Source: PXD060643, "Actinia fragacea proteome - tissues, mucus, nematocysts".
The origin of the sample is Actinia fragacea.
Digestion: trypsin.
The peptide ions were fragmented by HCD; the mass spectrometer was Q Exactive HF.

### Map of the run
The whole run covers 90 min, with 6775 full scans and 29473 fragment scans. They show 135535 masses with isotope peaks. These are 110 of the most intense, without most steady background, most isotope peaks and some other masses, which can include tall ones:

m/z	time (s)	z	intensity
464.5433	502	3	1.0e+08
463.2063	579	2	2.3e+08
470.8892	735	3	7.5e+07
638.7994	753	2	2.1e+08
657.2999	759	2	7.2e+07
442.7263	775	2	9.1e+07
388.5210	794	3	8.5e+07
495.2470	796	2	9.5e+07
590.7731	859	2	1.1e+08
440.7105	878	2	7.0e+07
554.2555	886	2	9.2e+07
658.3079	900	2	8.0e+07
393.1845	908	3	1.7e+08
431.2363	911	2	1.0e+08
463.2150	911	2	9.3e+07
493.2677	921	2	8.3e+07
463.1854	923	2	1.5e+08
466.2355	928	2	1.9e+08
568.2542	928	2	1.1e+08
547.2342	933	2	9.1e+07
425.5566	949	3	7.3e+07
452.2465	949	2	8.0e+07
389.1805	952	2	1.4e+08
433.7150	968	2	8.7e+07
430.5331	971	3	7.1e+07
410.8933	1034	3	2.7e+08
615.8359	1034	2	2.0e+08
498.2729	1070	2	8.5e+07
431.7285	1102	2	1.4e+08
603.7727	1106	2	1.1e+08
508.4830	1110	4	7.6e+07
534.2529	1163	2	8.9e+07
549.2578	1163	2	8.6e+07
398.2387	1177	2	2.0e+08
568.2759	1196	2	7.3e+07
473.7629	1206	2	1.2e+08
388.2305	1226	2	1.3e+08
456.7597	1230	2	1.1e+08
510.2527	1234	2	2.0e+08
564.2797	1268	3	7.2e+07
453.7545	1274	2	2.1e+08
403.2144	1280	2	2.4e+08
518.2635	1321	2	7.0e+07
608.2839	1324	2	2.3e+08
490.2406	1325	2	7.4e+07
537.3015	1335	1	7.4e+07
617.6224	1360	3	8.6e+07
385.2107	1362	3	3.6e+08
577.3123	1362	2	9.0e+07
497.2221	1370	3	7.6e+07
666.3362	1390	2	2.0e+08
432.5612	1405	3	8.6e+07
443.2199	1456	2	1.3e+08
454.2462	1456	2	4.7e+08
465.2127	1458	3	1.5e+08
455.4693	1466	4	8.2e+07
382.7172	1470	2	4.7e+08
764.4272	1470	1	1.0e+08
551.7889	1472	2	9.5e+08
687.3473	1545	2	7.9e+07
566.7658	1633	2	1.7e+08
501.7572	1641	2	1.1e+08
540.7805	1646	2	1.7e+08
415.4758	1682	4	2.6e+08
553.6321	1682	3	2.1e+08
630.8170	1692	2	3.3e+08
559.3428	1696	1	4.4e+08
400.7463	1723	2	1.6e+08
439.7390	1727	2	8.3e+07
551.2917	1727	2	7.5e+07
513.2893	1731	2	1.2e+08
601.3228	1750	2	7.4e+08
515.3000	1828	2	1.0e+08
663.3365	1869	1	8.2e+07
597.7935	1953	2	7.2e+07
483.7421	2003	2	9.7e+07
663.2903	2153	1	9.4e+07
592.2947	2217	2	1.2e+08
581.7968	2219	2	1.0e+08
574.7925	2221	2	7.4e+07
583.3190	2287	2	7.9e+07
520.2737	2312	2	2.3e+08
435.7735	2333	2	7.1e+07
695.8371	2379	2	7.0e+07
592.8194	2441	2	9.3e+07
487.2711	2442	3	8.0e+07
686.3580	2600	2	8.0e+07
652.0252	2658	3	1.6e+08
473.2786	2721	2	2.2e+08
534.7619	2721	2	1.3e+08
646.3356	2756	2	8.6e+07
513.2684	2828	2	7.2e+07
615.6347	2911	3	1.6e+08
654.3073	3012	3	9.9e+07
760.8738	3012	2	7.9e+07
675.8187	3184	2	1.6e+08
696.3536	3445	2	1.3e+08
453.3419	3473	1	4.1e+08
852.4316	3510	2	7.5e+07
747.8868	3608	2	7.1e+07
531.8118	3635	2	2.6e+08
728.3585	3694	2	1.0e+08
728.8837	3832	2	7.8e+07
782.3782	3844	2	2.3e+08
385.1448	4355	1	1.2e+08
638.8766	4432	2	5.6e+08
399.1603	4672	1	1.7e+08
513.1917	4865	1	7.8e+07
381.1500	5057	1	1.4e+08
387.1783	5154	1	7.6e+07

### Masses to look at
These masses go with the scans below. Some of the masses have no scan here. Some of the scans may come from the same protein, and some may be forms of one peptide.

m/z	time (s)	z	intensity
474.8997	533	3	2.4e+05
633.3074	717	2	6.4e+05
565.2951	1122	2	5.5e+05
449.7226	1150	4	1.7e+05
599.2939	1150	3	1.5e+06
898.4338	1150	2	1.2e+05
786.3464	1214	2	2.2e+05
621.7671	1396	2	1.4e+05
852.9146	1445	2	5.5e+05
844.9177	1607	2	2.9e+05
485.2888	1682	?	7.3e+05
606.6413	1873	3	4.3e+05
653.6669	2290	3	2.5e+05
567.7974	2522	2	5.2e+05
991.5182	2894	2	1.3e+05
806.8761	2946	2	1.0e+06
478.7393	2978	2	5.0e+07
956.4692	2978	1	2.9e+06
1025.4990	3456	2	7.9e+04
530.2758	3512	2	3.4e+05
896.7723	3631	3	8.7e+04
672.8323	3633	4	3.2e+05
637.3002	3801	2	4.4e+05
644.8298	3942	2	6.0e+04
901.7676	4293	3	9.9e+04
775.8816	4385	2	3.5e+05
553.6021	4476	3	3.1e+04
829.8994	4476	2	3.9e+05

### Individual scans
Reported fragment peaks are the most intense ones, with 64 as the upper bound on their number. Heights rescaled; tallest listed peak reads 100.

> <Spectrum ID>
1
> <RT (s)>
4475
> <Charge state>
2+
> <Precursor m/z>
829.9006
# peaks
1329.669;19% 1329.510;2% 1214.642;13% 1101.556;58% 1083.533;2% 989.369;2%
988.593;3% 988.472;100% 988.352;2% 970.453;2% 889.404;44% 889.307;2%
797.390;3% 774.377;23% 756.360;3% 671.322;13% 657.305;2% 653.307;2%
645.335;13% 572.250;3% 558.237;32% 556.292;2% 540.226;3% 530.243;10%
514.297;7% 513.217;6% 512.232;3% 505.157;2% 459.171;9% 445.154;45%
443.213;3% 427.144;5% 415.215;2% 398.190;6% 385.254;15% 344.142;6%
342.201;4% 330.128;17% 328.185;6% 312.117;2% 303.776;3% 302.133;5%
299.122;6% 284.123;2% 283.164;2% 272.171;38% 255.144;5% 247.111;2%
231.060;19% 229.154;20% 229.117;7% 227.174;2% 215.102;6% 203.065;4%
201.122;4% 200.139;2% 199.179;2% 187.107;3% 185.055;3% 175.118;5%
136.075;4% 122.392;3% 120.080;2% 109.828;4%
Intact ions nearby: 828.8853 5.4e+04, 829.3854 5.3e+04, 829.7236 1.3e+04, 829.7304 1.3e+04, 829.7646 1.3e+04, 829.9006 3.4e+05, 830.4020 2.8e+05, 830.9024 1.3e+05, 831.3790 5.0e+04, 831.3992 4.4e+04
Peptide candidates: {"DDVDLIVDEMEIPR": "99%"}
Protein: Huntingtin-interacting protein K-like (LOC116295739, A0A6P8HVY0, Actinia tenebrosa)
Interpreted peaks:
- y1, 175.118
- y2, 272.171
- y3, 385.254
- y4, 514.297
- y5, 645.335
- y6, 774.377
- y7, 889.404
- y8, 988.472
- y9, 1101.556
- y10, 1214.642
- y11, 1329.669
- b2, 231.060
- b3, 330.128
- b4, 445.154
- b5, 558.237
- b6, 671.322
- y2-NH3, 255.144
- y6-H2O, 756.360
- y8-H2O, 970.453
- b3-H2O, 312.117
- b4-H2O, 427.144
- b5-H2O, 540.226
- b6-H2O, 653.307
- a2, 203.065
- a3, 302.133
- a5, 530.243
- DV-CO internal, 187.107
- LI-CO internal, 199.179
- DL-CO internal, 201.122
- DV internal, 215.102
- LI internal, 227.174
- DL internal, 229.117
- VDL internal, 328.185
- DLI internal, 342.201
- VDE internal, 344.142
- DVDL internal, 443.213
- DEME internal, 505.157

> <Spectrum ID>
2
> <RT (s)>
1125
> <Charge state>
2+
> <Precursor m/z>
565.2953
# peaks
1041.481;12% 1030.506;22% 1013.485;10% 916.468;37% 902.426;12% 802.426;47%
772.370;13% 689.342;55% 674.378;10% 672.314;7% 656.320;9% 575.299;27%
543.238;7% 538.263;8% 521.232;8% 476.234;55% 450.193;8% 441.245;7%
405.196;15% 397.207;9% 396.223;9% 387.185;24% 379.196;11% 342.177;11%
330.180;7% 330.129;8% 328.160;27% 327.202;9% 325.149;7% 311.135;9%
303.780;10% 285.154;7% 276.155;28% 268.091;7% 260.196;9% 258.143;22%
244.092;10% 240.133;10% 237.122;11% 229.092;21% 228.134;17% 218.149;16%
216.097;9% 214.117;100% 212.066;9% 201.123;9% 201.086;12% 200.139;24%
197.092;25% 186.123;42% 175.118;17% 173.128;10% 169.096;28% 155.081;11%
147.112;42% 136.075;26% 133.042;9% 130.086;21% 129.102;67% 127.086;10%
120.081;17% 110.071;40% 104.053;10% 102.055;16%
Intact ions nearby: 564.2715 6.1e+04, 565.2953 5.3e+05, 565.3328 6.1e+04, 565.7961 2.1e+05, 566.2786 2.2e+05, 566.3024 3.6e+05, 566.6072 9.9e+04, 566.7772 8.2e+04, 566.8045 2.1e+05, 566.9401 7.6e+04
Peptide candidates: {"VNNLNVAEEK": "99%"}
Protein: Superoxide dismutase (LOC116292528, A0A6P8HSS1, Actinia tenebrosa)
Interpreted peaks:
- y1, 147.112
- y2, 276.155
- y3, 405.196
- y4, 476.234
- y5, 575.299
- y6, 689.342
- y7, 802.426
- y8, 916.468
- y9, 1030.506
- b2, 214.117
- b3, 328.160
- b4, 441.245
- y1-H2O, 129.102
- y1-NH3, 130.086
- y2-H2O, 258.143
- y3-H2O, 387.185
- y6-NH3, 672.314
- y9-NH3, 1013.485
- b2-NH3, 197.092
- b3-NH3, 311.135
- b5-NH3, 538.263
- a2, 186.123
- NL-CO internal, 200.139
- AE internal, 201.086
- NL internal, 228.134
- NN internal, 229.092
- NVA internal, 285.154
- LNV internal, 327.202
- AEE internal, 330.129
- NNL internal, 342.177
- imm E, 102.055

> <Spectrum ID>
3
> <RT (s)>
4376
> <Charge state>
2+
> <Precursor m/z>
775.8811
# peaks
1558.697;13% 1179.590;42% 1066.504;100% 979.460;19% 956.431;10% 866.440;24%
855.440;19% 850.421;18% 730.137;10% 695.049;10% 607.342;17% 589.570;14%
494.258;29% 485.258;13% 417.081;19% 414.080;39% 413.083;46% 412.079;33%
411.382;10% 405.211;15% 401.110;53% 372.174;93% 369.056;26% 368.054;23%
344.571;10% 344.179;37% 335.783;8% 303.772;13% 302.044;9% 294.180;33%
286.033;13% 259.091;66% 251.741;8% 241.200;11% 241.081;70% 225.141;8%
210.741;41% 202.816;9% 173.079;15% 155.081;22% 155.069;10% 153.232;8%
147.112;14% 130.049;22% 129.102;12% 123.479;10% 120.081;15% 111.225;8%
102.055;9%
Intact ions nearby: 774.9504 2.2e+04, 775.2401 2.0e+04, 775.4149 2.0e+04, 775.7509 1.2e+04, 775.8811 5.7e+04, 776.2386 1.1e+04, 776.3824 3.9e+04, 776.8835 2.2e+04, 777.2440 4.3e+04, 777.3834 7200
Peptide candidates: {"[+42.0106]-SELLSEDQIAEFK": "99%"}
Protein: Calmodulin-like protein 12 (LOC116309061, A0A6P8J6M5, Actinia tenebrosa)
Interpreted peaks:
- y1, 147.112
- y2, 294.180
- y4, 494.258
- y5, 607.342
- y7, 850.421
- y8, 979.460
- y9, 1066.504
- y10, 1179.590
- b1, 130.049
- b2, 259.091
- b3, 372.174
- b4, 485.258
- y1-H2O, 129.102
- y3-H2O, 405.211
- b2-H2O, 241.081
- a1, 102.055
- a3, 344.179
- imm F, 120.081

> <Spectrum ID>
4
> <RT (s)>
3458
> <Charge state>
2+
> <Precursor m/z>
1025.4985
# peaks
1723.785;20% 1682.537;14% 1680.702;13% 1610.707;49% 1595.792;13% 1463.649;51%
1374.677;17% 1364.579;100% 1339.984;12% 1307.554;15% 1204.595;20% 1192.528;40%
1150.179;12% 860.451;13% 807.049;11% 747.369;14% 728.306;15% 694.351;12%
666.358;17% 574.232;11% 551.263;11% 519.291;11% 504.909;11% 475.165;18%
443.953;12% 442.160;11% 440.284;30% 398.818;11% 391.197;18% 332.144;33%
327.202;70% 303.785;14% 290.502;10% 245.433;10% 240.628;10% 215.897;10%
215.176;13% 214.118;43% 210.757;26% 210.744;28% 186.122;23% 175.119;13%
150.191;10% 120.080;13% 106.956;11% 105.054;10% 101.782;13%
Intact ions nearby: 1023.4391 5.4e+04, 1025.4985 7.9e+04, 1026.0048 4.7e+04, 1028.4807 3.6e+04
Peptide candidates: {"NVILFVGDGC[+57.0215]DINTNTAAR": "99%"}
Protein: alkaline phosphatase (LOC116286225, A0A6P8GWB3, Actinia tenebrosa)
Interpreted peaks:
- y1, 175.119
- y7, 747.369
- y8, 860.451
- y11, 1192.528
- y12, 1307.554
- y13, 1364.579
- y14, 1463.649
- y15, 1610.707
- y16, 1723.785
- b2, 214.118
- b3, 327.202
- b4, 440.284
- a2, 186.122
- imm F, 120.080

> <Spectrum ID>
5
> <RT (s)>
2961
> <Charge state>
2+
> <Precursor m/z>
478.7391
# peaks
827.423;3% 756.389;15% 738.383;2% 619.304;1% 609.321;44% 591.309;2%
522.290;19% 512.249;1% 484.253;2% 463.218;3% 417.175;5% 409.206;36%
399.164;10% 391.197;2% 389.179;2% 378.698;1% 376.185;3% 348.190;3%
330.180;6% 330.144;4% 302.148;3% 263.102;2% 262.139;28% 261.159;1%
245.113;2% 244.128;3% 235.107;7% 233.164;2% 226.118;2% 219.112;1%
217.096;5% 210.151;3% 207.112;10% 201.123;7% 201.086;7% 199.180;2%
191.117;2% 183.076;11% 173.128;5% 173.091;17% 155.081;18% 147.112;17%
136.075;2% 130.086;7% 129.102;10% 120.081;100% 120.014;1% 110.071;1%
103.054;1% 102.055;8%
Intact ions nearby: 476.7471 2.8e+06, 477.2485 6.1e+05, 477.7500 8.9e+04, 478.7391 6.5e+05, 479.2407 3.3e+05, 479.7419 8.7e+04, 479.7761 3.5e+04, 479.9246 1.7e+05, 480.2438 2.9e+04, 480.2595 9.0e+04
Peptide candidates: {"EAFSLFDK": "99%"}
Protein: Calmodulin-like protein 12 (LOC116309061, A0A6P8J6M5, Actinia tenebrosa)
Interpreted peaks:
- y1, 147.112
- y2, 262.139
- y3, 409.206
- y4, 522.290
- y5, 609.321
- y6, 756.389
- y6 2+, 378.698
- y7, 827.423
- b2, 201.086
- y1-H2O, 129.102
- y1-NH3, 130.086
- y2-H2O, 244.128
- y2-NH3, 245.113
- y3-H2O, 391.197
- y5-H2O, 591.309
- y6-H2O, 738.383
- b2-H2O, 183.076
- b3-H2O, 330.144
- b4-H2O, 417.175
- a1, 102.055
- a2, 173.091
- SL-CO internal, 173.128
- AF-CO internal, 191.117
- SL internal, 201.123
- FS-CO internal, 207.112
- FS-H2O internal, 217.096
- AF internal, 219.112
- LF-CO internal, 233.164
- FS internal, 235.107
- LF internal, 261.159
- FD internal, 263.102
- FSL-H2O internal, 330.180
- FSL internal, 348.190
- LFD internal, 376.185
- SLFD internal, 463.218
- imm F, 120.081

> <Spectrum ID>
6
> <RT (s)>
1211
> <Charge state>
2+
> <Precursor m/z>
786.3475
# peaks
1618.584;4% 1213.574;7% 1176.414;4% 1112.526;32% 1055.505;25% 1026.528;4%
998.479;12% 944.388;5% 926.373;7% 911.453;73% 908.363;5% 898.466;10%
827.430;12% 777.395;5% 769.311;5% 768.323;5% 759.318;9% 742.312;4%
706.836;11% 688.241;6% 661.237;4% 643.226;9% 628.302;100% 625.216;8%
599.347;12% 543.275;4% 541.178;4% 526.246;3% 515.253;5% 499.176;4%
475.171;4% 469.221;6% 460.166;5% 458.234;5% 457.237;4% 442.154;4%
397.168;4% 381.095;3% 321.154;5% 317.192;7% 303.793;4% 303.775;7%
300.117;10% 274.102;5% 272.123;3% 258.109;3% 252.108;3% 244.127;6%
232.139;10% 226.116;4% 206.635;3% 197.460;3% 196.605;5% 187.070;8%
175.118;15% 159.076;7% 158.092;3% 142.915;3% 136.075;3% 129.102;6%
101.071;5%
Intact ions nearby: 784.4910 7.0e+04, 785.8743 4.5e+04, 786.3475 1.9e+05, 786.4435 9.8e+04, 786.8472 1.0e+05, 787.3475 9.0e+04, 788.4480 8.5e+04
Peptide candidates: {"GEDGTGGSP[+15.9949]GLP[+15.9949]GPEGR": "70%"}
Protein: Collagen alpha-1(I) chain-like (LOC116308258, A0A6P8J9T5, Actinia tenebrosa), if the peptide is right
Interpreted peaks:
- y1, 175.118
- y2, 232.139
- y4, 458.234
- y5, 515.253
- y6, 628.302
- y9, 911.453
- y10, 998.479
- y11, 1055.505
- y12, 1112.526
- y13, 1213.574
- b2, 187.070
- b5, 460.166
- b8, 661.237
- b11, 944.388
- y1-NH3, 158.092
- b5-H2O, 442.154
- b6-H2O, 499.176
- b8-H2O, 643.226
- b11-H2O, 926.373
- a2, 159.076
- a3, 274.102
- GSP[+15.9949] internal, 258.109
- P[+15.9949]GPE internal, 397.168

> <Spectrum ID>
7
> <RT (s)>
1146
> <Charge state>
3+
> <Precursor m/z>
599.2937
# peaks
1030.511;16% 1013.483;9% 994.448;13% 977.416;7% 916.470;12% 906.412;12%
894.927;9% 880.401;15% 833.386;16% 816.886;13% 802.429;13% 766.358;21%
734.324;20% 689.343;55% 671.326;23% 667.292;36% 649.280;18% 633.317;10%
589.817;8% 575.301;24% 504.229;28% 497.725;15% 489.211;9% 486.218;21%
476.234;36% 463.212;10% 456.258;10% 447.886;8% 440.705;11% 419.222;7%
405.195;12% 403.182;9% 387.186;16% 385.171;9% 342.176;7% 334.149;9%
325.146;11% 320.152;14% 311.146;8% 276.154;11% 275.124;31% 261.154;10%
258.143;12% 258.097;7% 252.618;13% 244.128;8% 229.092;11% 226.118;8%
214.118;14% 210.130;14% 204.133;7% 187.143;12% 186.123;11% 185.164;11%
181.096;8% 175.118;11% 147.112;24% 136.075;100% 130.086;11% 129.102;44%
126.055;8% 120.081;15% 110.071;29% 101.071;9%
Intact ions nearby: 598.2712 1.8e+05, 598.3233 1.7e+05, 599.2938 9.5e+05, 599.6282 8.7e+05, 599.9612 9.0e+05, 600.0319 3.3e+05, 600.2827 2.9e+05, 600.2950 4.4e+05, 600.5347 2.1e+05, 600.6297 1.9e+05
Against scan 2, the neutral mass is about 666.28 Da heavier. Shared peaks include that scan's y2, y3, y4, y5, y6, y7, y8 and y9. Moved by the same mass: scan 2's b2 to 880.401 (b7 here), b3 to 994.448 (b8 here).
Peptide candidates: {"HHQTYVNNLNVAEEK": "99%"}
Protein: Superoxide dismutase (LOC116292528, A0A6P8HSS1, Actinia tenebrosa)
Interpreted peaks:
- y1, 147.112
- y2, 276.154
- y3, 405.195
- y4, 476.234
- y5, 575.301
- y6, 689.343
- y7, 802.429
- y8, 916.470
- y9, 1030.511
- b2, 275.124
- b3, 403.182
- b4, 504.229
- b4 2+, 252.618
- b5, 667.292
- b5 2+, 334.149
- b6, 766.358
- b7, 880.401
- b7 2+, 440.705
- b8, 994.448
- b8 2+, 497.725
- y1-H2O, 129.102
- y1-NH3, 130.086
- y2-H2O, 258.143
- y3-H2O, 387.186
- y6-H2O, 671.326
- y9-NH3, 1013.483
- b3-H2O, 385.171
- b4-H2O, 486.218
- b5-H2O, 649.280
- b5-H2O 2+, 325.146
- b8-NH3, 977.416
- b8-NH3 2+, 489.211
- VN-CO internal, 186.123
- VN internal, 214.118
- NN internal, 229.092
- NNL internal, 342.176
- imm Q, 101.071
- imm H, 110.071
- imm Y, 136.075

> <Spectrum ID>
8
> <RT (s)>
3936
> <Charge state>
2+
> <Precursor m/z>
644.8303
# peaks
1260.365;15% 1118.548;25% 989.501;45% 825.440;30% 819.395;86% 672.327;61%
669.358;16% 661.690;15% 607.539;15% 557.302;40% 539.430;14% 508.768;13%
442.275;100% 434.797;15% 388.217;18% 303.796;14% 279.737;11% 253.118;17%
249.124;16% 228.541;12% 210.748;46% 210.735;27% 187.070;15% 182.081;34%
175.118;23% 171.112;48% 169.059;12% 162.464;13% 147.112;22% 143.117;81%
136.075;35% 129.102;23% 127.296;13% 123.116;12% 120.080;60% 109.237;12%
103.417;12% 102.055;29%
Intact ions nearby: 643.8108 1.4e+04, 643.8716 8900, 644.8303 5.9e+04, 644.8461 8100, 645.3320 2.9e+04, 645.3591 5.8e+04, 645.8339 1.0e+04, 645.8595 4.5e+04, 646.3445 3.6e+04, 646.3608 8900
Peptide candidates: {"GLEGLFDN[+0.9840]GPLR": "99%"}
Protein: Gamma-glutamyl peptidase 5-like (LOC116299149, A0A6P8I8S2, Actinia tenebrosa)
Interpreted peaks:
- y1, 175.118
- y4, 442.275
- y5, 557.302
- y6, 672.327
- y7, 819.395
- y9, 989.501
- y10, 1118.548
- b2, 171.112
- a2, 143.117
- EG-H2O internal, 169.059
- EG internal, 187.070
- imm E, 102.055
- imm F, 120.080

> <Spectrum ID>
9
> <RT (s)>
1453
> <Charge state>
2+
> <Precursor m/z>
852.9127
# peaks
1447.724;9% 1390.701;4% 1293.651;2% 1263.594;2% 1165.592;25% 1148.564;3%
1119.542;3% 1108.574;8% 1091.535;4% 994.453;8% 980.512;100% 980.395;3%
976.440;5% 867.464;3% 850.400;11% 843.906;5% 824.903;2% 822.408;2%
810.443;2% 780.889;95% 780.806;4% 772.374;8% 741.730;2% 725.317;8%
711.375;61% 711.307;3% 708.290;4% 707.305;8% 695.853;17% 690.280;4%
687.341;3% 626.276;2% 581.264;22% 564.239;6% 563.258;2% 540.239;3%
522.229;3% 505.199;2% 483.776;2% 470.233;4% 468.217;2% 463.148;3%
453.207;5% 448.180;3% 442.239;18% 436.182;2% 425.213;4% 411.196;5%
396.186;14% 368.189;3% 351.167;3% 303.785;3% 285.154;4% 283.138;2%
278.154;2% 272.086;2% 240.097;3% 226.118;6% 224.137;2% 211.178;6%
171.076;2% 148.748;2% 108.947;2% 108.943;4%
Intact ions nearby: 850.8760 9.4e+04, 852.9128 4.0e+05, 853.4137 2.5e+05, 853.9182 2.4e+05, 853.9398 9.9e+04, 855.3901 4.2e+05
Peptide candidates: {"GSP[+15.9949]GPQGQP[+15.9949]GVP[+15.9949]GVP[+15.9949]GPR": "70%"}
Protein: Collagen alpha-1(I) chain-like (LOC116308258, A0A6P8J9T5, Actinia tenebrosa), if the peptide is right
Interpreted peaks:
- y4, 442.239
- y7, 711.375
- y8, 810.443
- y9, 867.464
- y10, 980.512
- y11, 1108.574
- y12, 1165.592
- y13, 1293.651
- y14, 1390.701
- y14 2+, 695.853
- y15, 1447.724
- y16 2+, 780.889
- b6, 540.239
- b8, 725.317
- b11, 994.453
- b14, 1263.594
- y4-NH3, 425.213
- y11-NH3, 1091.535
- y12-NH3, 1148.564
- y14-NH3 2+, 687.341
- y16-NH3 2+, 772.374
- b3-H2O, 240.097
- b6-H2O, 522.229
- b8-H2O, 707.305
- b8-NH3, 708.290
- b11-H2O, 976.440
- prec-H2O 2+, 843.906
- P[+15.9949]G internal, 171.076
- PQ internal, 226.118
- GPQ internal, 283.138
- P[+15.9949]GPQ internal, 396.186
- PQGQ internal, 411.196
- P[+15.9949]GPQG internal, 453.207
- P[+15.9949]GPQGQ internal, 581.264

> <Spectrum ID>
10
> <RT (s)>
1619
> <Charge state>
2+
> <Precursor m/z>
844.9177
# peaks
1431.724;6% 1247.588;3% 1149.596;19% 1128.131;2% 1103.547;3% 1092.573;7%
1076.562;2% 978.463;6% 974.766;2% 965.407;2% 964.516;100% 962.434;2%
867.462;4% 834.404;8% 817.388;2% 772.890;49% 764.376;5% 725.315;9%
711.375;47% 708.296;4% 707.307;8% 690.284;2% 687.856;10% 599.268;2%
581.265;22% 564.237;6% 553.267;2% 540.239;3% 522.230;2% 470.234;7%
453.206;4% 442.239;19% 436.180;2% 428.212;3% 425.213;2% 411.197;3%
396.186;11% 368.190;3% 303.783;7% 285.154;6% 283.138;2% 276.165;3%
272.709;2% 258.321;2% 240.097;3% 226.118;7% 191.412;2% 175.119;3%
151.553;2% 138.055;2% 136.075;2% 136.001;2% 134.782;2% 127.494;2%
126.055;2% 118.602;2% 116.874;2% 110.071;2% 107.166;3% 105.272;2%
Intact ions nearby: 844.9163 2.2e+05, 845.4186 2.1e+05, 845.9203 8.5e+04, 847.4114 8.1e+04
Peptide candidates: {"GSP[+15.9949]GPQGQPGVP[+15.9949]GVP[+15.9949]GPR": "70%"}
Protein: Collagen alpha-1(I) chain-like (LOC116308258, A0A6P8J9T5, Actinia tenebrosa), if the peptide is right
Interpreted peaks:
- y1, 175.119
- y4, 442.239
- y7, 711.375
- y9, 867.462
- y10, 964.516
- y11, 1092.573
- y12, 1149.596
- y14 2+, 687.856
- y15, 1431.724
- y16 2+, 772.890
- b6, 540.239
- b8, 725.315
- b11, 978.463
- b14, 1247.588
- y4-NH3, 425.213
- y16-NH3 2+, 764.376
- b3-H2O, 240.097
- b6-H2O, 522.230
- b8-H2O, 707.307
- b8-NH3, 708.296
- PQ internal, 226.118
- GPQ internal, 283.138
- P[+15.9949]GPQ internal, 396.186
- PQGQ internal, 411.197
- P[+15.9949]GPQG internal, 453.206
- P[+15.9949]GPQGQ internal, 581.265

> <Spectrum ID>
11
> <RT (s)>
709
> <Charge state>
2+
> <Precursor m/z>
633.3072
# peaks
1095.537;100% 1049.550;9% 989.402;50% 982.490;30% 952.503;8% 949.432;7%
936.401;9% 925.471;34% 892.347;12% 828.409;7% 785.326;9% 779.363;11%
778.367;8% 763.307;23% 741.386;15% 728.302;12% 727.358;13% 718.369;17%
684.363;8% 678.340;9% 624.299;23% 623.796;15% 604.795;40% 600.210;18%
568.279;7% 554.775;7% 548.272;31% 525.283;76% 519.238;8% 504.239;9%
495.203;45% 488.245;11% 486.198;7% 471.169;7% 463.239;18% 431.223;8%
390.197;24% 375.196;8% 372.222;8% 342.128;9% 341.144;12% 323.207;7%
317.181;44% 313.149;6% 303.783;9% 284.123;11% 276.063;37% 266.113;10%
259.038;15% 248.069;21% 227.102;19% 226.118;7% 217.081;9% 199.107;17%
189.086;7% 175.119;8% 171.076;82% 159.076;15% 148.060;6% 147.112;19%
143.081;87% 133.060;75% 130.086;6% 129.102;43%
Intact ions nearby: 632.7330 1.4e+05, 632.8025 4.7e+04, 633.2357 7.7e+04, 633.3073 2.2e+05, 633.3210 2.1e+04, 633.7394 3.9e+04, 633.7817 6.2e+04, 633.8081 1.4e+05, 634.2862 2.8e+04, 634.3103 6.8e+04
Peptide candidates: {"GP[+15.9949]P[+15.9949]GPSGPVGNP[+15.9949]GK": "75%"}
Protein: Collagen alpha-1(I) chain-like (LOC116308258, A0A6P8J9T5, Actinia tenebrosa), if the peptide is right
Interpreted peaks:
- y1, 147.112
- y3, 317.181
- y4, 431.223
- y5, 488.245
- y7, 684.363
- y8, 741.386
- y10, 925.471
- y10 2+, 463.239
- y11, 982.490
- y12, 1095.537
- y12 2+, 548.272
- y13 2+, 604.795
- b2, 171.076
- b3, 284.123
- b4, 341.144
- b9, 778.367
- b11, 949.432
- y1-H2O, 129.102
- y1-NH3, 130.086
- b3-H2O, 266.113
- a2, 143.081
- a4, 313.149
- prec-H2O 2+, 624.299
- P[+15.9949]P[+15.9949]-CO internal, 199.107
- P[+15.9949]P[+15.9949] internal, 227.102

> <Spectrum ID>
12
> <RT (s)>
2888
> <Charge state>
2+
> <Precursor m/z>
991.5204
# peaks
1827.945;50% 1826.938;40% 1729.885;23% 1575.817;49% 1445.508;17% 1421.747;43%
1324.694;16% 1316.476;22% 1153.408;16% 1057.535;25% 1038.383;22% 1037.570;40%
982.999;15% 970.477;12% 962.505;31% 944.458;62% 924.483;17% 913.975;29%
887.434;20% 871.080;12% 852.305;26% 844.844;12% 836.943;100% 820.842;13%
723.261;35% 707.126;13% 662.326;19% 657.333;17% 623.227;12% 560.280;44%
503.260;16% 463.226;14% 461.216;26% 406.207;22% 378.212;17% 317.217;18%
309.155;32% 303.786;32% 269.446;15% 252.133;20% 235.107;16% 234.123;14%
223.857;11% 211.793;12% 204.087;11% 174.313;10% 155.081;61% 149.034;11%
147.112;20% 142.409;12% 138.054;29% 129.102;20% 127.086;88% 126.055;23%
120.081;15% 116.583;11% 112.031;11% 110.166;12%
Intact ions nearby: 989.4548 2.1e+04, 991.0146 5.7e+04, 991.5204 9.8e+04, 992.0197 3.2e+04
Peptide candidates: {"GPPGPPGIPGSSGAPGPKGDPGK via the M+1 peak": "55%"}
Protein: Collagen alpha-1(I) chain-like (LOC116308258, A0A6P8J9T5, Actinia tenebrosa), if the peptide is right
Interpreted peaks:
- y1, 147.112
- y16, 1421.747
- y18, 1575.817
- y19 2+, 836.943
- y20, 1729.885
- y21, 1826.938
- y21 2+, 913.975
- y22 2+, 962.505
- b2, 155.081
- b3, 252.133
- b4, 309.155
- b5, 406.207
- b6, 503.260
- b7, 560.280
- y1-H2O, 129.102
- b3-H2O, 234.123
- a2, 127.086
- a5, 378.212
- y21 13C, 1827.945

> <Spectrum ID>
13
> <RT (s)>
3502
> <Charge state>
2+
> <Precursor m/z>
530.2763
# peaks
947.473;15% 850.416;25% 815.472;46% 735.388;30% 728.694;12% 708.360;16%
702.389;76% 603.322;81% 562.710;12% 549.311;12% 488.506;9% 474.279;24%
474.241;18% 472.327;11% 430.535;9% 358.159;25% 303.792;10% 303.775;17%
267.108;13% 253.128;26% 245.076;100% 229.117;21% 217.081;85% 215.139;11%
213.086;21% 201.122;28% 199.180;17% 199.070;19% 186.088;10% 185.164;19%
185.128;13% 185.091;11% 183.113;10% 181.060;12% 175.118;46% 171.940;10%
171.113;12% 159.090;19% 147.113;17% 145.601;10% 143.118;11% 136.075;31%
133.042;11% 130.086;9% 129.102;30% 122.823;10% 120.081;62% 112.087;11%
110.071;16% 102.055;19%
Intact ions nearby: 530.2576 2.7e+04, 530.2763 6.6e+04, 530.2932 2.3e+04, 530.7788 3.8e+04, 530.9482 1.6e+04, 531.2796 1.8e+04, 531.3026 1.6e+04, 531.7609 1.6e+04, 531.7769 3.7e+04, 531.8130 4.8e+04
Peptide candidates: {"DELVEWIR": "95%"}
Protein: Reticulocalbin-3 (LOC116295844, A0A6P8HWB0, Actinia tenebrosa)
Interpreted peaks:
- y1, 175.118
- y3, 474.279
- y4, 603.322
- y5, 702.389
- y6, 815.472
- b2, 245.076
- b3, 358.159
- a2, 217.081
- VE-CO internal, 201.122
- VE internal, 229.117
- imm E, 102.055
- imm R-NH3, 112.087
- imm W, 159.090
Apparently also in the isolation window: IPDWFLNR/2 at m/z 530.78, with y4 549.311, y5 735.388, y6 850.416, y7 947.473

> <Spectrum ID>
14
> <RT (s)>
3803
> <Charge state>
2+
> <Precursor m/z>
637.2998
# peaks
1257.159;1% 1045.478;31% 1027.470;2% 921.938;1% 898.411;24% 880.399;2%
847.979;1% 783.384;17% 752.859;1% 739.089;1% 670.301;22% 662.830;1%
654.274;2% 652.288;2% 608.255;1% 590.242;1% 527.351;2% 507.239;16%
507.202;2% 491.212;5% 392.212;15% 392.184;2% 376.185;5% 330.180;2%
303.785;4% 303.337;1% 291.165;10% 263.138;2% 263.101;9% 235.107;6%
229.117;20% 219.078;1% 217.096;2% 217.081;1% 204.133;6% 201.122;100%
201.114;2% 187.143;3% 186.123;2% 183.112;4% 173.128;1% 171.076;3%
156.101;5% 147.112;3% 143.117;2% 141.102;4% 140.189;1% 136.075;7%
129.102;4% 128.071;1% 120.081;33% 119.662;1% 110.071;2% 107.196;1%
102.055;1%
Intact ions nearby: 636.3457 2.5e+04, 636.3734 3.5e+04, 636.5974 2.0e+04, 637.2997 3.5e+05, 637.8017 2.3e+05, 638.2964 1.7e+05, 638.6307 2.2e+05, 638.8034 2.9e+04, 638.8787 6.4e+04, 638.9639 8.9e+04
Peptide candidates: {"DIFDLYDTSGK": "99%"}
Protein: Myosin-2 essential light chain-like (LOC116291873, A0A6P8HQL0, Actinia tenebrosa)
Interpreted peaks:
- y1, 147.112
- y2, 204.133
- y3, 291.165
- y4, 392.212
- y5, 507.239
- y6, 670.301
- y7, 783.384
- y8, 898.411
- y9, 1045.478
- b2, 229.117
- b3, 376.185
- b4, 491.212
- y1-H2O, 129.102
- y2-H2O, 186.123
- y6-H2O, 652.288
- y8-H2O, 880.399
- y9-H2O, 1027.470
- a2, 201.122
- DT internal, 217.081
- FD-CO internal, 235.107
- FD internal, 263.101
- DLYD internal, 507.202
- imm F, 120.081
- imm Y, 136.075

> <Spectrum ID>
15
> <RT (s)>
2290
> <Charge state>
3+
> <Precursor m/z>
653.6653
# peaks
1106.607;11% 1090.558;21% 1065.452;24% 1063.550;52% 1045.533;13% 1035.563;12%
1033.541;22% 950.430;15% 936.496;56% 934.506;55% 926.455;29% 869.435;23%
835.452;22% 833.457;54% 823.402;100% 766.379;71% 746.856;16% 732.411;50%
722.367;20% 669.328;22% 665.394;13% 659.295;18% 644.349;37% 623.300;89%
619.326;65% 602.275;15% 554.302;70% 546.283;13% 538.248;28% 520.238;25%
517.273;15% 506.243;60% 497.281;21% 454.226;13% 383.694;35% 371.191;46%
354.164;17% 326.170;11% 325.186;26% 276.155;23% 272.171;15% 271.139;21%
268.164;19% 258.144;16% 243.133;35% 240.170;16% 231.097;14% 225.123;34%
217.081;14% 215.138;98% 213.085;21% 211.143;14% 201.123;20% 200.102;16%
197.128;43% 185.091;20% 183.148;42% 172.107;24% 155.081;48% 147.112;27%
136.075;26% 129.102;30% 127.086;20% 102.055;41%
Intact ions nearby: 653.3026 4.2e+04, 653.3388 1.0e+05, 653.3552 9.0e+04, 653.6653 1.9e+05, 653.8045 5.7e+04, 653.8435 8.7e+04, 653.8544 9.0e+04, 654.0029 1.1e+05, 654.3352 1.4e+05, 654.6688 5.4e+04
Peptide candidates: unknown

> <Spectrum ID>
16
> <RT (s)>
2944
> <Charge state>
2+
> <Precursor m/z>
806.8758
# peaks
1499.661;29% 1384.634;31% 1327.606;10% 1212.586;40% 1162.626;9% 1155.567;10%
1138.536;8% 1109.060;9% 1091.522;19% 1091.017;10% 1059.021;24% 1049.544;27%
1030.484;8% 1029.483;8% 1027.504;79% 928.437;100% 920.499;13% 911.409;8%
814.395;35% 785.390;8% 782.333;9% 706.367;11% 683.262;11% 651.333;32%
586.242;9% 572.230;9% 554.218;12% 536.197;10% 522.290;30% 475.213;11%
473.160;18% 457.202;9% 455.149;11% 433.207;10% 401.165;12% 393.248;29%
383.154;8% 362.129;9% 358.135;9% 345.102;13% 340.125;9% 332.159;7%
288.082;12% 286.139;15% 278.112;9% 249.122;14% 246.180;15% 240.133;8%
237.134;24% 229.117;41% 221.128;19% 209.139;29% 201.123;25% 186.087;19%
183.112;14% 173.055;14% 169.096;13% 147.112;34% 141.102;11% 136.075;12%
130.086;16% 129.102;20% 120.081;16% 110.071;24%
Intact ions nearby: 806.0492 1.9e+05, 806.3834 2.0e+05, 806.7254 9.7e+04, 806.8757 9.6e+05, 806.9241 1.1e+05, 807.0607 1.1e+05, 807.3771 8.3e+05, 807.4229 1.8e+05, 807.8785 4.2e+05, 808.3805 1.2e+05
Peptide candidates: {"IDGDGQVNYEEFVK": "99%"}
Protein: Calmodulin-like protein 12 (LOC116309061, A0A6P8J6M5, Actinia tenebrosa)
Interpreted peaks:
- y1, 147.112
- y2, 246.180
- y3, 393.248
- y4, 522.290
- y5, 651.333
- y6, 814.395
- y7, 928.437
- y8, 1027.504
- y9, 1155.567
- y10, 1212.586
- y11, 1327.606
- y12, 1384.634
- y13, 1499.661
- b2, 229.117
- b3, 286.139
- b4, 401.165
- b6, 586.242
- y1-H2O, 129.102
- y1-NH3, 130.086
- y7-NH3, 911.409
- y9-NH3, 1138.536
- b4-H2O, 383.154
- b8-NH3, 782.333
- a2, 201.123
- DG internal, 173.055
- GQ internal, 186.087
- NY internal, 278.112
- DGD internal, 288.082
- DGDG internal, 345.102
- GDGQ internal, 358.135
- NYEE internal, 536.197
- imm F, 120.081
- imm Y, 136.075

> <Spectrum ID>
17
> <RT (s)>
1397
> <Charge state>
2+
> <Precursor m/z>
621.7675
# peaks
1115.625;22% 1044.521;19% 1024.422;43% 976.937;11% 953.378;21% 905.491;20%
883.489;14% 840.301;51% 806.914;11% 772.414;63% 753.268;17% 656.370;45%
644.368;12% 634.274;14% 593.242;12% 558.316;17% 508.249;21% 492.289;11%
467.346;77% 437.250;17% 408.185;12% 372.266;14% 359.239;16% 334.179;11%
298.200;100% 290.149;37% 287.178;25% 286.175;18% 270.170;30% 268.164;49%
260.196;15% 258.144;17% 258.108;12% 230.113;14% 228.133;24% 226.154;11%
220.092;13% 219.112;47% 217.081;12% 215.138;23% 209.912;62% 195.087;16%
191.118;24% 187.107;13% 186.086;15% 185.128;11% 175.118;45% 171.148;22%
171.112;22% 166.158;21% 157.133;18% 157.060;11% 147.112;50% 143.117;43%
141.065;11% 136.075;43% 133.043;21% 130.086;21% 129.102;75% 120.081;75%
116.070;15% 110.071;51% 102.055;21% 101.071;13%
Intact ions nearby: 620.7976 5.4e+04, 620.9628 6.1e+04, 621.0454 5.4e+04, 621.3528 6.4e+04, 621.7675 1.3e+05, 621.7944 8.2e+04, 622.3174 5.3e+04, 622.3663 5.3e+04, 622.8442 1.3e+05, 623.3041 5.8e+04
Peptide candidates: {"FAAISC[+57.0215]SDDEK": "99%"}
Protein: Gamma-glutamyl peptidase 5-like (LOC116299149, A0A6P8I8S2, Actinia tenebrosa)
Interpreted peaks:
- y1, 147.112
- y5, 593.242
- y6, 753.268
- y7, 840.301
- y8, 953.378
- y9, 1024.422
- b2, 219.112
- b3, 290.149
- y1-H2O, 129.102
- y1-NH3, 130.086
- y2-H2O, 258.144
- a2, 191.118
- imm E, 102.055
- imm F, 120.081
- imm C(cam), 133.043

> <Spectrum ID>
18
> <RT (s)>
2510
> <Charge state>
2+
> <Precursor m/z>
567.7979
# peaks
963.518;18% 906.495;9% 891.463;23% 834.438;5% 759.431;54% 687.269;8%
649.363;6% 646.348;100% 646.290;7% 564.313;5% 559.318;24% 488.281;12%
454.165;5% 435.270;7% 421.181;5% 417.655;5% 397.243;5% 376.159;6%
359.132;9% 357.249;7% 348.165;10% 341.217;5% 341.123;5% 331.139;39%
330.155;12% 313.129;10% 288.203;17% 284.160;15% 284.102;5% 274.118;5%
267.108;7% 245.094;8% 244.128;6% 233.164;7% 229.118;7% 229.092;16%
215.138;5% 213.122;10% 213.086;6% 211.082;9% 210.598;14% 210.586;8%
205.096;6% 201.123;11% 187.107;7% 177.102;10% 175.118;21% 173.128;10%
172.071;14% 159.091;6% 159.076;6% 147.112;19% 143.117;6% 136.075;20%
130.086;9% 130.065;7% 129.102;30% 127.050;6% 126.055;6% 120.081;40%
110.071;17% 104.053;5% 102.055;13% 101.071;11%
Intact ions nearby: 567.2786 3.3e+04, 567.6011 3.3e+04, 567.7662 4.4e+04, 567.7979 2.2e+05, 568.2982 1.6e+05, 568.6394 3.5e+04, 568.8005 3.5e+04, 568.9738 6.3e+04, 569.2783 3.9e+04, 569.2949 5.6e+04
Peptide candidates: {"GNGFISAAELR": "99%"}
Protein: Calmodulin-like protein 12 (LOC116309061, A0A6P8J6M5, Actinia tenebrosa)
Interpreted peaks:
- y1, 175.118
- y2, 288.203
- y4, 488.281
- y5, 559.318
- y6, 646.348
- y7, 759.431
- y8, 906.495
- y9, 963.518
- b2, 172.071
- b3, 229.092
- b4, 376.159
- b3-H2O, 211.082
- b4-NH3, 359.132
- a4, 348.165
- SA internal, 159.076
- IS-CO internal, 173.128
- GF-CO internal, 177.102
- IS internal, 201.123
- GF internal, 205.096
- imm E, 102.055
- imm F, 120.081

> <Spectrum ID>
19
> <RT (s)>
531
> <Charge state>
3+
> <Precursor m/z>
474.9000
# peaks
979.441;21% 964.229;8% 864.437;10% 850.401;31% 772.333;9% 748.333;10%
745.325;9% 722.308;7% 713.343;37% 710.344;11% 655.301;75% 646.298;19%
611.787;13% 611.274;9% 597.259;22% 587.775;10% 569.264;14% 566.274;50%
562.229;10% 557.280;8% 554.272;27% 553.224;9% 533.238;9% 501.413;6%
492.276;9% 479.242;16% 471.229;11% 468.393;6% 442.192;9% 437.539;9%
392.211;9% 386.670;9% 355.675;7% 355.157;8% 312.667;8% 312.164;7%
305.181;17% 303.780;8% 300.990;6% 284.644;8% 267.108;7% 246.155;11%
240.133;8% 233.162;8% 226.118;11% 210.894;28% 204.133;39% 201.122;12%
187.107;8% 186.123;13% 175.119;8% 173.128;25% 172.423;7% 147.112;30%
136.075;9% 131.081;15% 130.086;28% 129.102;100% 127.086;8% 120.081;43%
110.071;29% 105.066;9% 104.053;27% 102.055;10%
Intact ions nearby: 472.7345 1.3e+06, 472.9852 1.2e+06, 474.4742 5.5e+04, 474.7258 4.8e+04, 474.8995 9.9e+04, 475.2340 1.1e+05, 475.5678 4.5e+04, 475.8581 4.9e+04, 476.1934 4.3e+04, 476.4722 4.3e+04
Peptide candidates: {"LSDKEHFSSSTGK": "99%"}
Protein: Reticulocalbin-3 (LOC116295844, A0A6P8HWB0, Actinia tenebrosa)
Interpreted peaks:
- y1, 147.112
- y2, 204.133
- y3, 305.181
- y4, 392.211
- y5, 479.242
- y6, 566.274
- y7, 713.343
- y8, 850.401
- y9, 979.441
- y10 2+, 554.272
- y11 2+, 611.787
- y12 2+, 655.301
- b2, 201.122
- b6, 710.344
- b6 2+, 355.675
- y1-H2O, 129.102
- y1-NH3, 130.086
- y2-H2O, 186.123
- y2-NH3, 187.107
- y12-H2O 2+, 646.298
- a2, 173.128
- EH internal, 267.108
- imm E, 102.055
- imm H, 110.071
- imm F, 120.081

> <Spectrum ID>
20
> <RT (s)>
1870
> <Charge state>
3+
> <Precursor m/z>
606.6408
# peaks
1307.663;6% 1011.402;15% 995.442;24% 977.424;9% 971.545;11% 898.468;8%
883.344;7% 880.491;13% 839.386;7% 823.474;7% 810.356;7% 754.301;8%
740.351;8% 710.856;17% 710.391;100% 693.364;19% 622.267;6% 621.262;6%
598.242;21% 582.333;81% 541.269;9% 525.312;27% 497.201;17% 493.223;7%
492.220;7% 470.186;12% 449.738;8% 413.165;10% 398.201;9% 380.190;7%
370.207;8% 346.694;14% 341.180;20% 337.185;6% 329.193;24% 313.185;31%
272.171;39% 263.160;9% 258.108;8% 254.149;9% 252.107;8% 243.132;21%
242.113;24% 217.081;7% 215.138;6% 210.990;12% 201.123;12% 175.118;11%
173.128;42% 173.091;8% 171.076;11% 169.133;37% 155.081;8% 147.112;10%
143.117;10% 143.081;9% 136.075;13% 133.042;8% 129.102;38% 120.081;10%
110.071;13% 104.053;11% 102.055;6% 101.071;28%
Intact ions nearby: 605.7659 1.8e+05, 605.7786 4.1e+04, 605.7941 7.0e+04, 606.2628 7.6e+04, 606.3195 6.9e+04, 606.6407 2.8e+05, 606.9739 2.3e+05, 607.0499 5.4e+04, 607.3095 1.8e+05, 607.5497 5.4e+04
Peptide candidates: {"SGPVGP[+15.9949]P[+15.9949]GEQGIQGPVGPR": "75%"}
Protein: Collagen alpha-1(I) chain-like (LOC116308258, A0A6P8J9T5, Actinia tenebrosa), if the peptide is right
Interpreted peaks:
- y1, 175.118
- y2, 272.171
- y3, 329.193
- y5, 525.312
- y5 2+, 263.160
- y6, 582.333
- y7, 710.391
- y8, 823.474
- y9, 880.491
- y13, 1307.663
- y14 2+, 710.856
- b3, 242.113
- b4, 341.180
- b5, 398.201
- b9, 810.356
- b11, 995.442
- y7-NH3, 693.364
- b5-H2O, 380.190
- b11-H2O, 977.424
- a4, 313.185
- a5, 370.207
- GP[+15.9949]-CO internal, 143.081
- GP internal, 155.081
- GP[+15.9949] internal, 171.076
- GPV internal, 254.149
- EQ internal, 258.108
- P[+15.9949]P[+15.9949]GE internal, 413.165
- P[+15.9949]P[+15.9949]GEQG internal, 598.242
- imm Q, 101.071
- imm E, 102.055

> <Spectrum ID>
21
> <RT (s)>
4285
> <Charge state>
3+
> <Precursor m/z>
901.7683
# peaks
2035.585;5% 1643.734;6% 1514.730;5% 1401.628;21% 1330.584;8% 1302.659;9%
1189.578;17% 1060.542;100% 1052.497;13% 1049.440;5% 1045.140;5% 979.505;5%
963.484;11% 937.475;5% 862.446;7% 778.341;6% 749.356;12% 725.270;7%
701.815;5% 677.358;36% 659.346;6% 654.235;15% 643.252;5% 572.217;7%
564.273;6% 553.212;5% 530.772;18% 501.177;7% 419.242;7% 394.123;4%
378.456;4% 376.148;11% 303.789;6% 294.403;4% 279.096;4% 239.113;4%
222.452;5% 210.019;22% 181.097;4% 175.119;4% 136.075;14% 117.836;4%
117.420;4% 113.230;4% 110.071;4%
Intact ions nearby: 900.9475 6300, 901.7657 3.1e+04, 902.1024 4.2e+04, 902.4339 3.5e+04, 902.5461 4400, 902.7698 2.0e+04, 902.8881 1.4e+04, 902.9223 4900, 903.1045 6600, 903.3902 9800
Peptide candidates: {"HTLPDLPYDYDALEPTINTDIMR": "99%"}
Protein: Superoxide dismutase (LOC116292528, A0A6P8HSS1, Actinia tenebrosa)
Interpreted peaks:
- y1, 175.119
- y3, 419.242
- y6, 749.356
- y7, 862.446
- y8, 963.484
- y9, 1060.542
- y9 2+, 530.772
- y10, 1189.578
- y11, 1302.659
- b2, 239.113
- b5, 564.273
- b6, 677.358
- b8, 937.475
- b9, 1052.497
- b11, 1330.584
- b12, 1401.628
- b13, 1514.730
- b14, 1643.734
- b6-H2O, 659.346
- YD internal, 279.096
- PYD internal, 376.148
- DYD internal, 394.123
- PYDYD internal, 654.235
- PYDYDA internal, 725.270
- imm H, 110.071
- imm Y, 136.075

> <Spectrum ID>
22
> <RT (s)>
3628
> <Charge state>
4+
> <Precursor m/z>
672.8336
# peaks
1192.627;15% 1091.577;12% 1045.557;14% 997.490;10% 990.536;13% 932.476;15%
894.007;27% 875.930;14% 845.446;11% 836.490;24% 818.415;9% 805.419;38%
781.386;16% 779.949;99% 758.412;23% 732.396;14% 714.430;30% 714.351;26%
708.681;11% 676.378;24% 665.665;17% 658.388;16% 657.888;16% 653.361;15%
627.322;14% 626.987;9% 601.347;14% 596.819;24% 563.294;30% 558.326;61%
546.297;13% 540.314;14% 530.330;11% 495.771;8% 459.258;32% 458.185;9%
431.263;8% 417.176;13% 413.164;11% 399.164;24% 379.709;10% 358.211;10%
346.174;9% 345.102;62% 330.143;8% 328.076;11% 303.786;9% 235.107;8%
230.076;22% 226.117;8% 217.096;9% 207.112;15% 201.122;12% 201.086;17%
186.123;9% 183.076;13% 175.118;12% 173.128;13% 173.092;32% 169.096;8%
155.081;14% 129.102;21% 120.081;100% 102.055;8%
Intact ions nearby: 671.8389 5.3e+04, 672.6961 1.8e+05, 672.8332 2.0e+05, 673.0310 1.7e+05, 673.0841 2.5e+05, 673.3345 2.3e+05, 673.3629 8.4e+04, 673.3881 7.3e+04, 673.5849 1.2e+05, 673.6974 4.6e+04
Peptide candidates: {"EAFSLFDKDGDGTITTK[+57.0215]ELGTVMR": "90%"}
Protein: Calmodulin-like protein 12 (LOC116309061, A0A6P8J6M5, Actinia tenebrosa)
Interpreted peaks:
- y1, 175.118
- y5, 563.294
- y6, 676.378
- y7, 805.419
- y8, 990.536
- y8 2+, 495.771
- y9, 1091.577
- y9 2+, 546.297
- y10, 1192.627
- y10 2+, 596.819
- y11 2+, 653.361
- y13 2+, 732.396
- y15 2+, 818.415
- y16 2+, 875.930
- y17 3+, 626.987
- y18 2+, 997.490
- y19 3+, 714.351
- b2, 201.086
- y14-NH3 2+, 781.386
- b2-H2O, 183.076
- b3-H2O, 330.143
- b4-H2O, 417.176
- a1, 102.055
- a2, 173.092
- GDG internal, 230.076
- DGDG internal, 345.102
- imm F, 120.081
- y17 3+ 13C, 627.322

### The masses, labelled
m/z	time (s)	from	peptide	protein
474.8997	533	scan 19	LSDKEHFSSSTGK	Reticulocalbin-3 (A0A6P8HWB0)
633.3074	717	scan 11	GP[+15.9949]P[+15.9949]GPSGPVGNP[+15.9949]GK (uncertain)	Collagen alpha-1(I) chain-like (A0A6P8J9T5), if the peptide is right
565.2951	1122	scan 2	VNNLNVAEEK	Superoxide dismutase (A0A6P8HSS1)
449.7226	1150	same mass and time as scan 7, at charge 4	HHQTYVNNLNVAEEK	Superoxide dismutase (A0A6P8HSS1)
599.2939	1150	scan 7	HHQTYVNNLNVAEEK	Superoxide dismutase (A0A6P8HSS1)
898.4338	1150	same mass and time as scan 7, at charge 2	HHQTYVNNLNVAEEK	Superoxide dismutase (A0A6P8HSS1)
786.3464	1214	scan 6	GEDGTGGSP[+15.9949]GLP[+15.9949]GPEGR (uncertain)	Collagen alpha-1(I) chain-like (A0A6P8J9T5), if the peptide is right
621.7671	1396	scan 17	FAAISC[+57.0215]SDDEK	Gamma-glutamyl peptidase 5-like (A0A6P8I8S2)
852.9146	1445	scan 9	GSP[+15.9949]GPQGQP[+15.9949]GVP[+15.9949]GVP[+15.9949]GPR (uncertain)	Collagen alpha-1(I) chain-like (A0A6P8J9T5), if the peptide is right
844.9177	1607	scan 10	GSP[+15.9949]GPQGQPGVP[+15.9949]GVP[+15.9949]GPR (uncertain)	Collagen alpha-1(I) chain-like (A0A6P8J9T5), if the peptide is right
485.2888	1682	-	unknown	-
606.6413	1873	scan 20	SGPVGP[+15.9949]P[+15.9949]GEQGIQGPVGPR (uncertain)	Collagen alpha-1(I) chain-like (A0A6P8J9T5), if the peptide is right
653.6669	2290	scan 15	unknown	-
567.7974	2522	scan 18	GNGFISAAELR	Calmodulin-like protein 12 (A0A6P8J6M5)
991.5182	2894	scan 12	GPPGPPGIPGSSGAPGPKGDPGK via the M+1 peak (uncertain)	Collagen alpha-1(I) chain-like (A0A6P8J9T5), if the peptide is right
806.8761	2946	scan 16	IDGDGQVNYEEFVK	Calmodulin-like protein 12 (A0A6P8J6M5)
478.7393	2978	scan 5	EAFSLFDK	Calmodulin-like protein 12 (A0A6P8J6M5)
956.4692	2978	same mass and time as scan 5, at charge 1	EAFSLFDK	Calmodulin-like protein 12 (A0A6P8J6M5)
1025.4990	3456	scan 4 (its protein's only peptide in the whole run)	NVILFVGDGC[+57.0215]DINTNTAAR	alkaline phosphatase (A0A6P8GWB3) (rests on one peptide)
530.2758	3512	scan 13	DELVEWIR	Reticulocalbin-3 (A0A6P8HWB0)
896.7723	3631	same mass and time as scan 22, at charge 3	EAFSLFDKDGDGTITTK[+57.0215]ELGTVMR	Calmodulin-like protein 12 (A0A6P8J6M5)
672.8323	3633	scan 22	EAFSLFDKDGDGTITTK[+57.0215]ELGTVMR	Calmodulin-like protein 12 (A0A6P8J6M5)
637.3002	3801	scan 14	DIFDLYDTSGK	Myosin-2 essential light chain-like (A0A6P8HQL0)
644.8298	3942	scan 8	GLEGLFDN[+0.9840]GPLR	Gamma-glutamyl peptidase 5-like (A0A6P8I8S2)
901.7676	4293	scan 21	HTLPDLPYDYDALEPTINTDIMR	Superoxide dismutase (A0A6P8HSS1)
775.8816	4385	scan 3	[+42.0106]-SELLSEDQIAEFK	Calmodulin-like protein 12 (A0A6P8J6M5)
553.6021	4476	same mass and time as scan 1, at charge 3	DDVDLIVDEMEIPR	Huntingtin-interacting protein K-like (A0A6P8HVY0)
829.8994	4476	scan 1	DDVDLIVDEMEIPR	Huntingtin-interacting protein K-like (A0A6P8HVY0)

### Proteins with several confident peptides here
- Scans 2, 7 and 21: 3 peptides of Superoxide dismutase (LOC116292528, A0A6P8HSS1, Actinia tenebrosa). These scans cover residues 28-50 and 56-70 of its 224 residues.
- Scans 3, 5, 16, 18 and 22: 5 peptides of Calmodulin-like protein 12 (LOC116309061, A0A6P8J6M5, Actinia tenebrosa). These scans cover residues 2-38, 97-107 and 429-442 of its 447 residues.
- Scans 8 and 17: 2 peptides of Gamma-glutamyl peptidase 5-like (LOC116299149, A0A6P8I8S2, Actinia tenebrosa). These scans cover residues 4-14 and 140-151 of its 246 residues.
- Scans 13 and 19: 2 peptides of Reticulocalbin-3 (LOC116295844, A0A6P8HWB0, Actinia tenebrosa). These scans cover residues 34-46 and 94-101 of its 327 residues.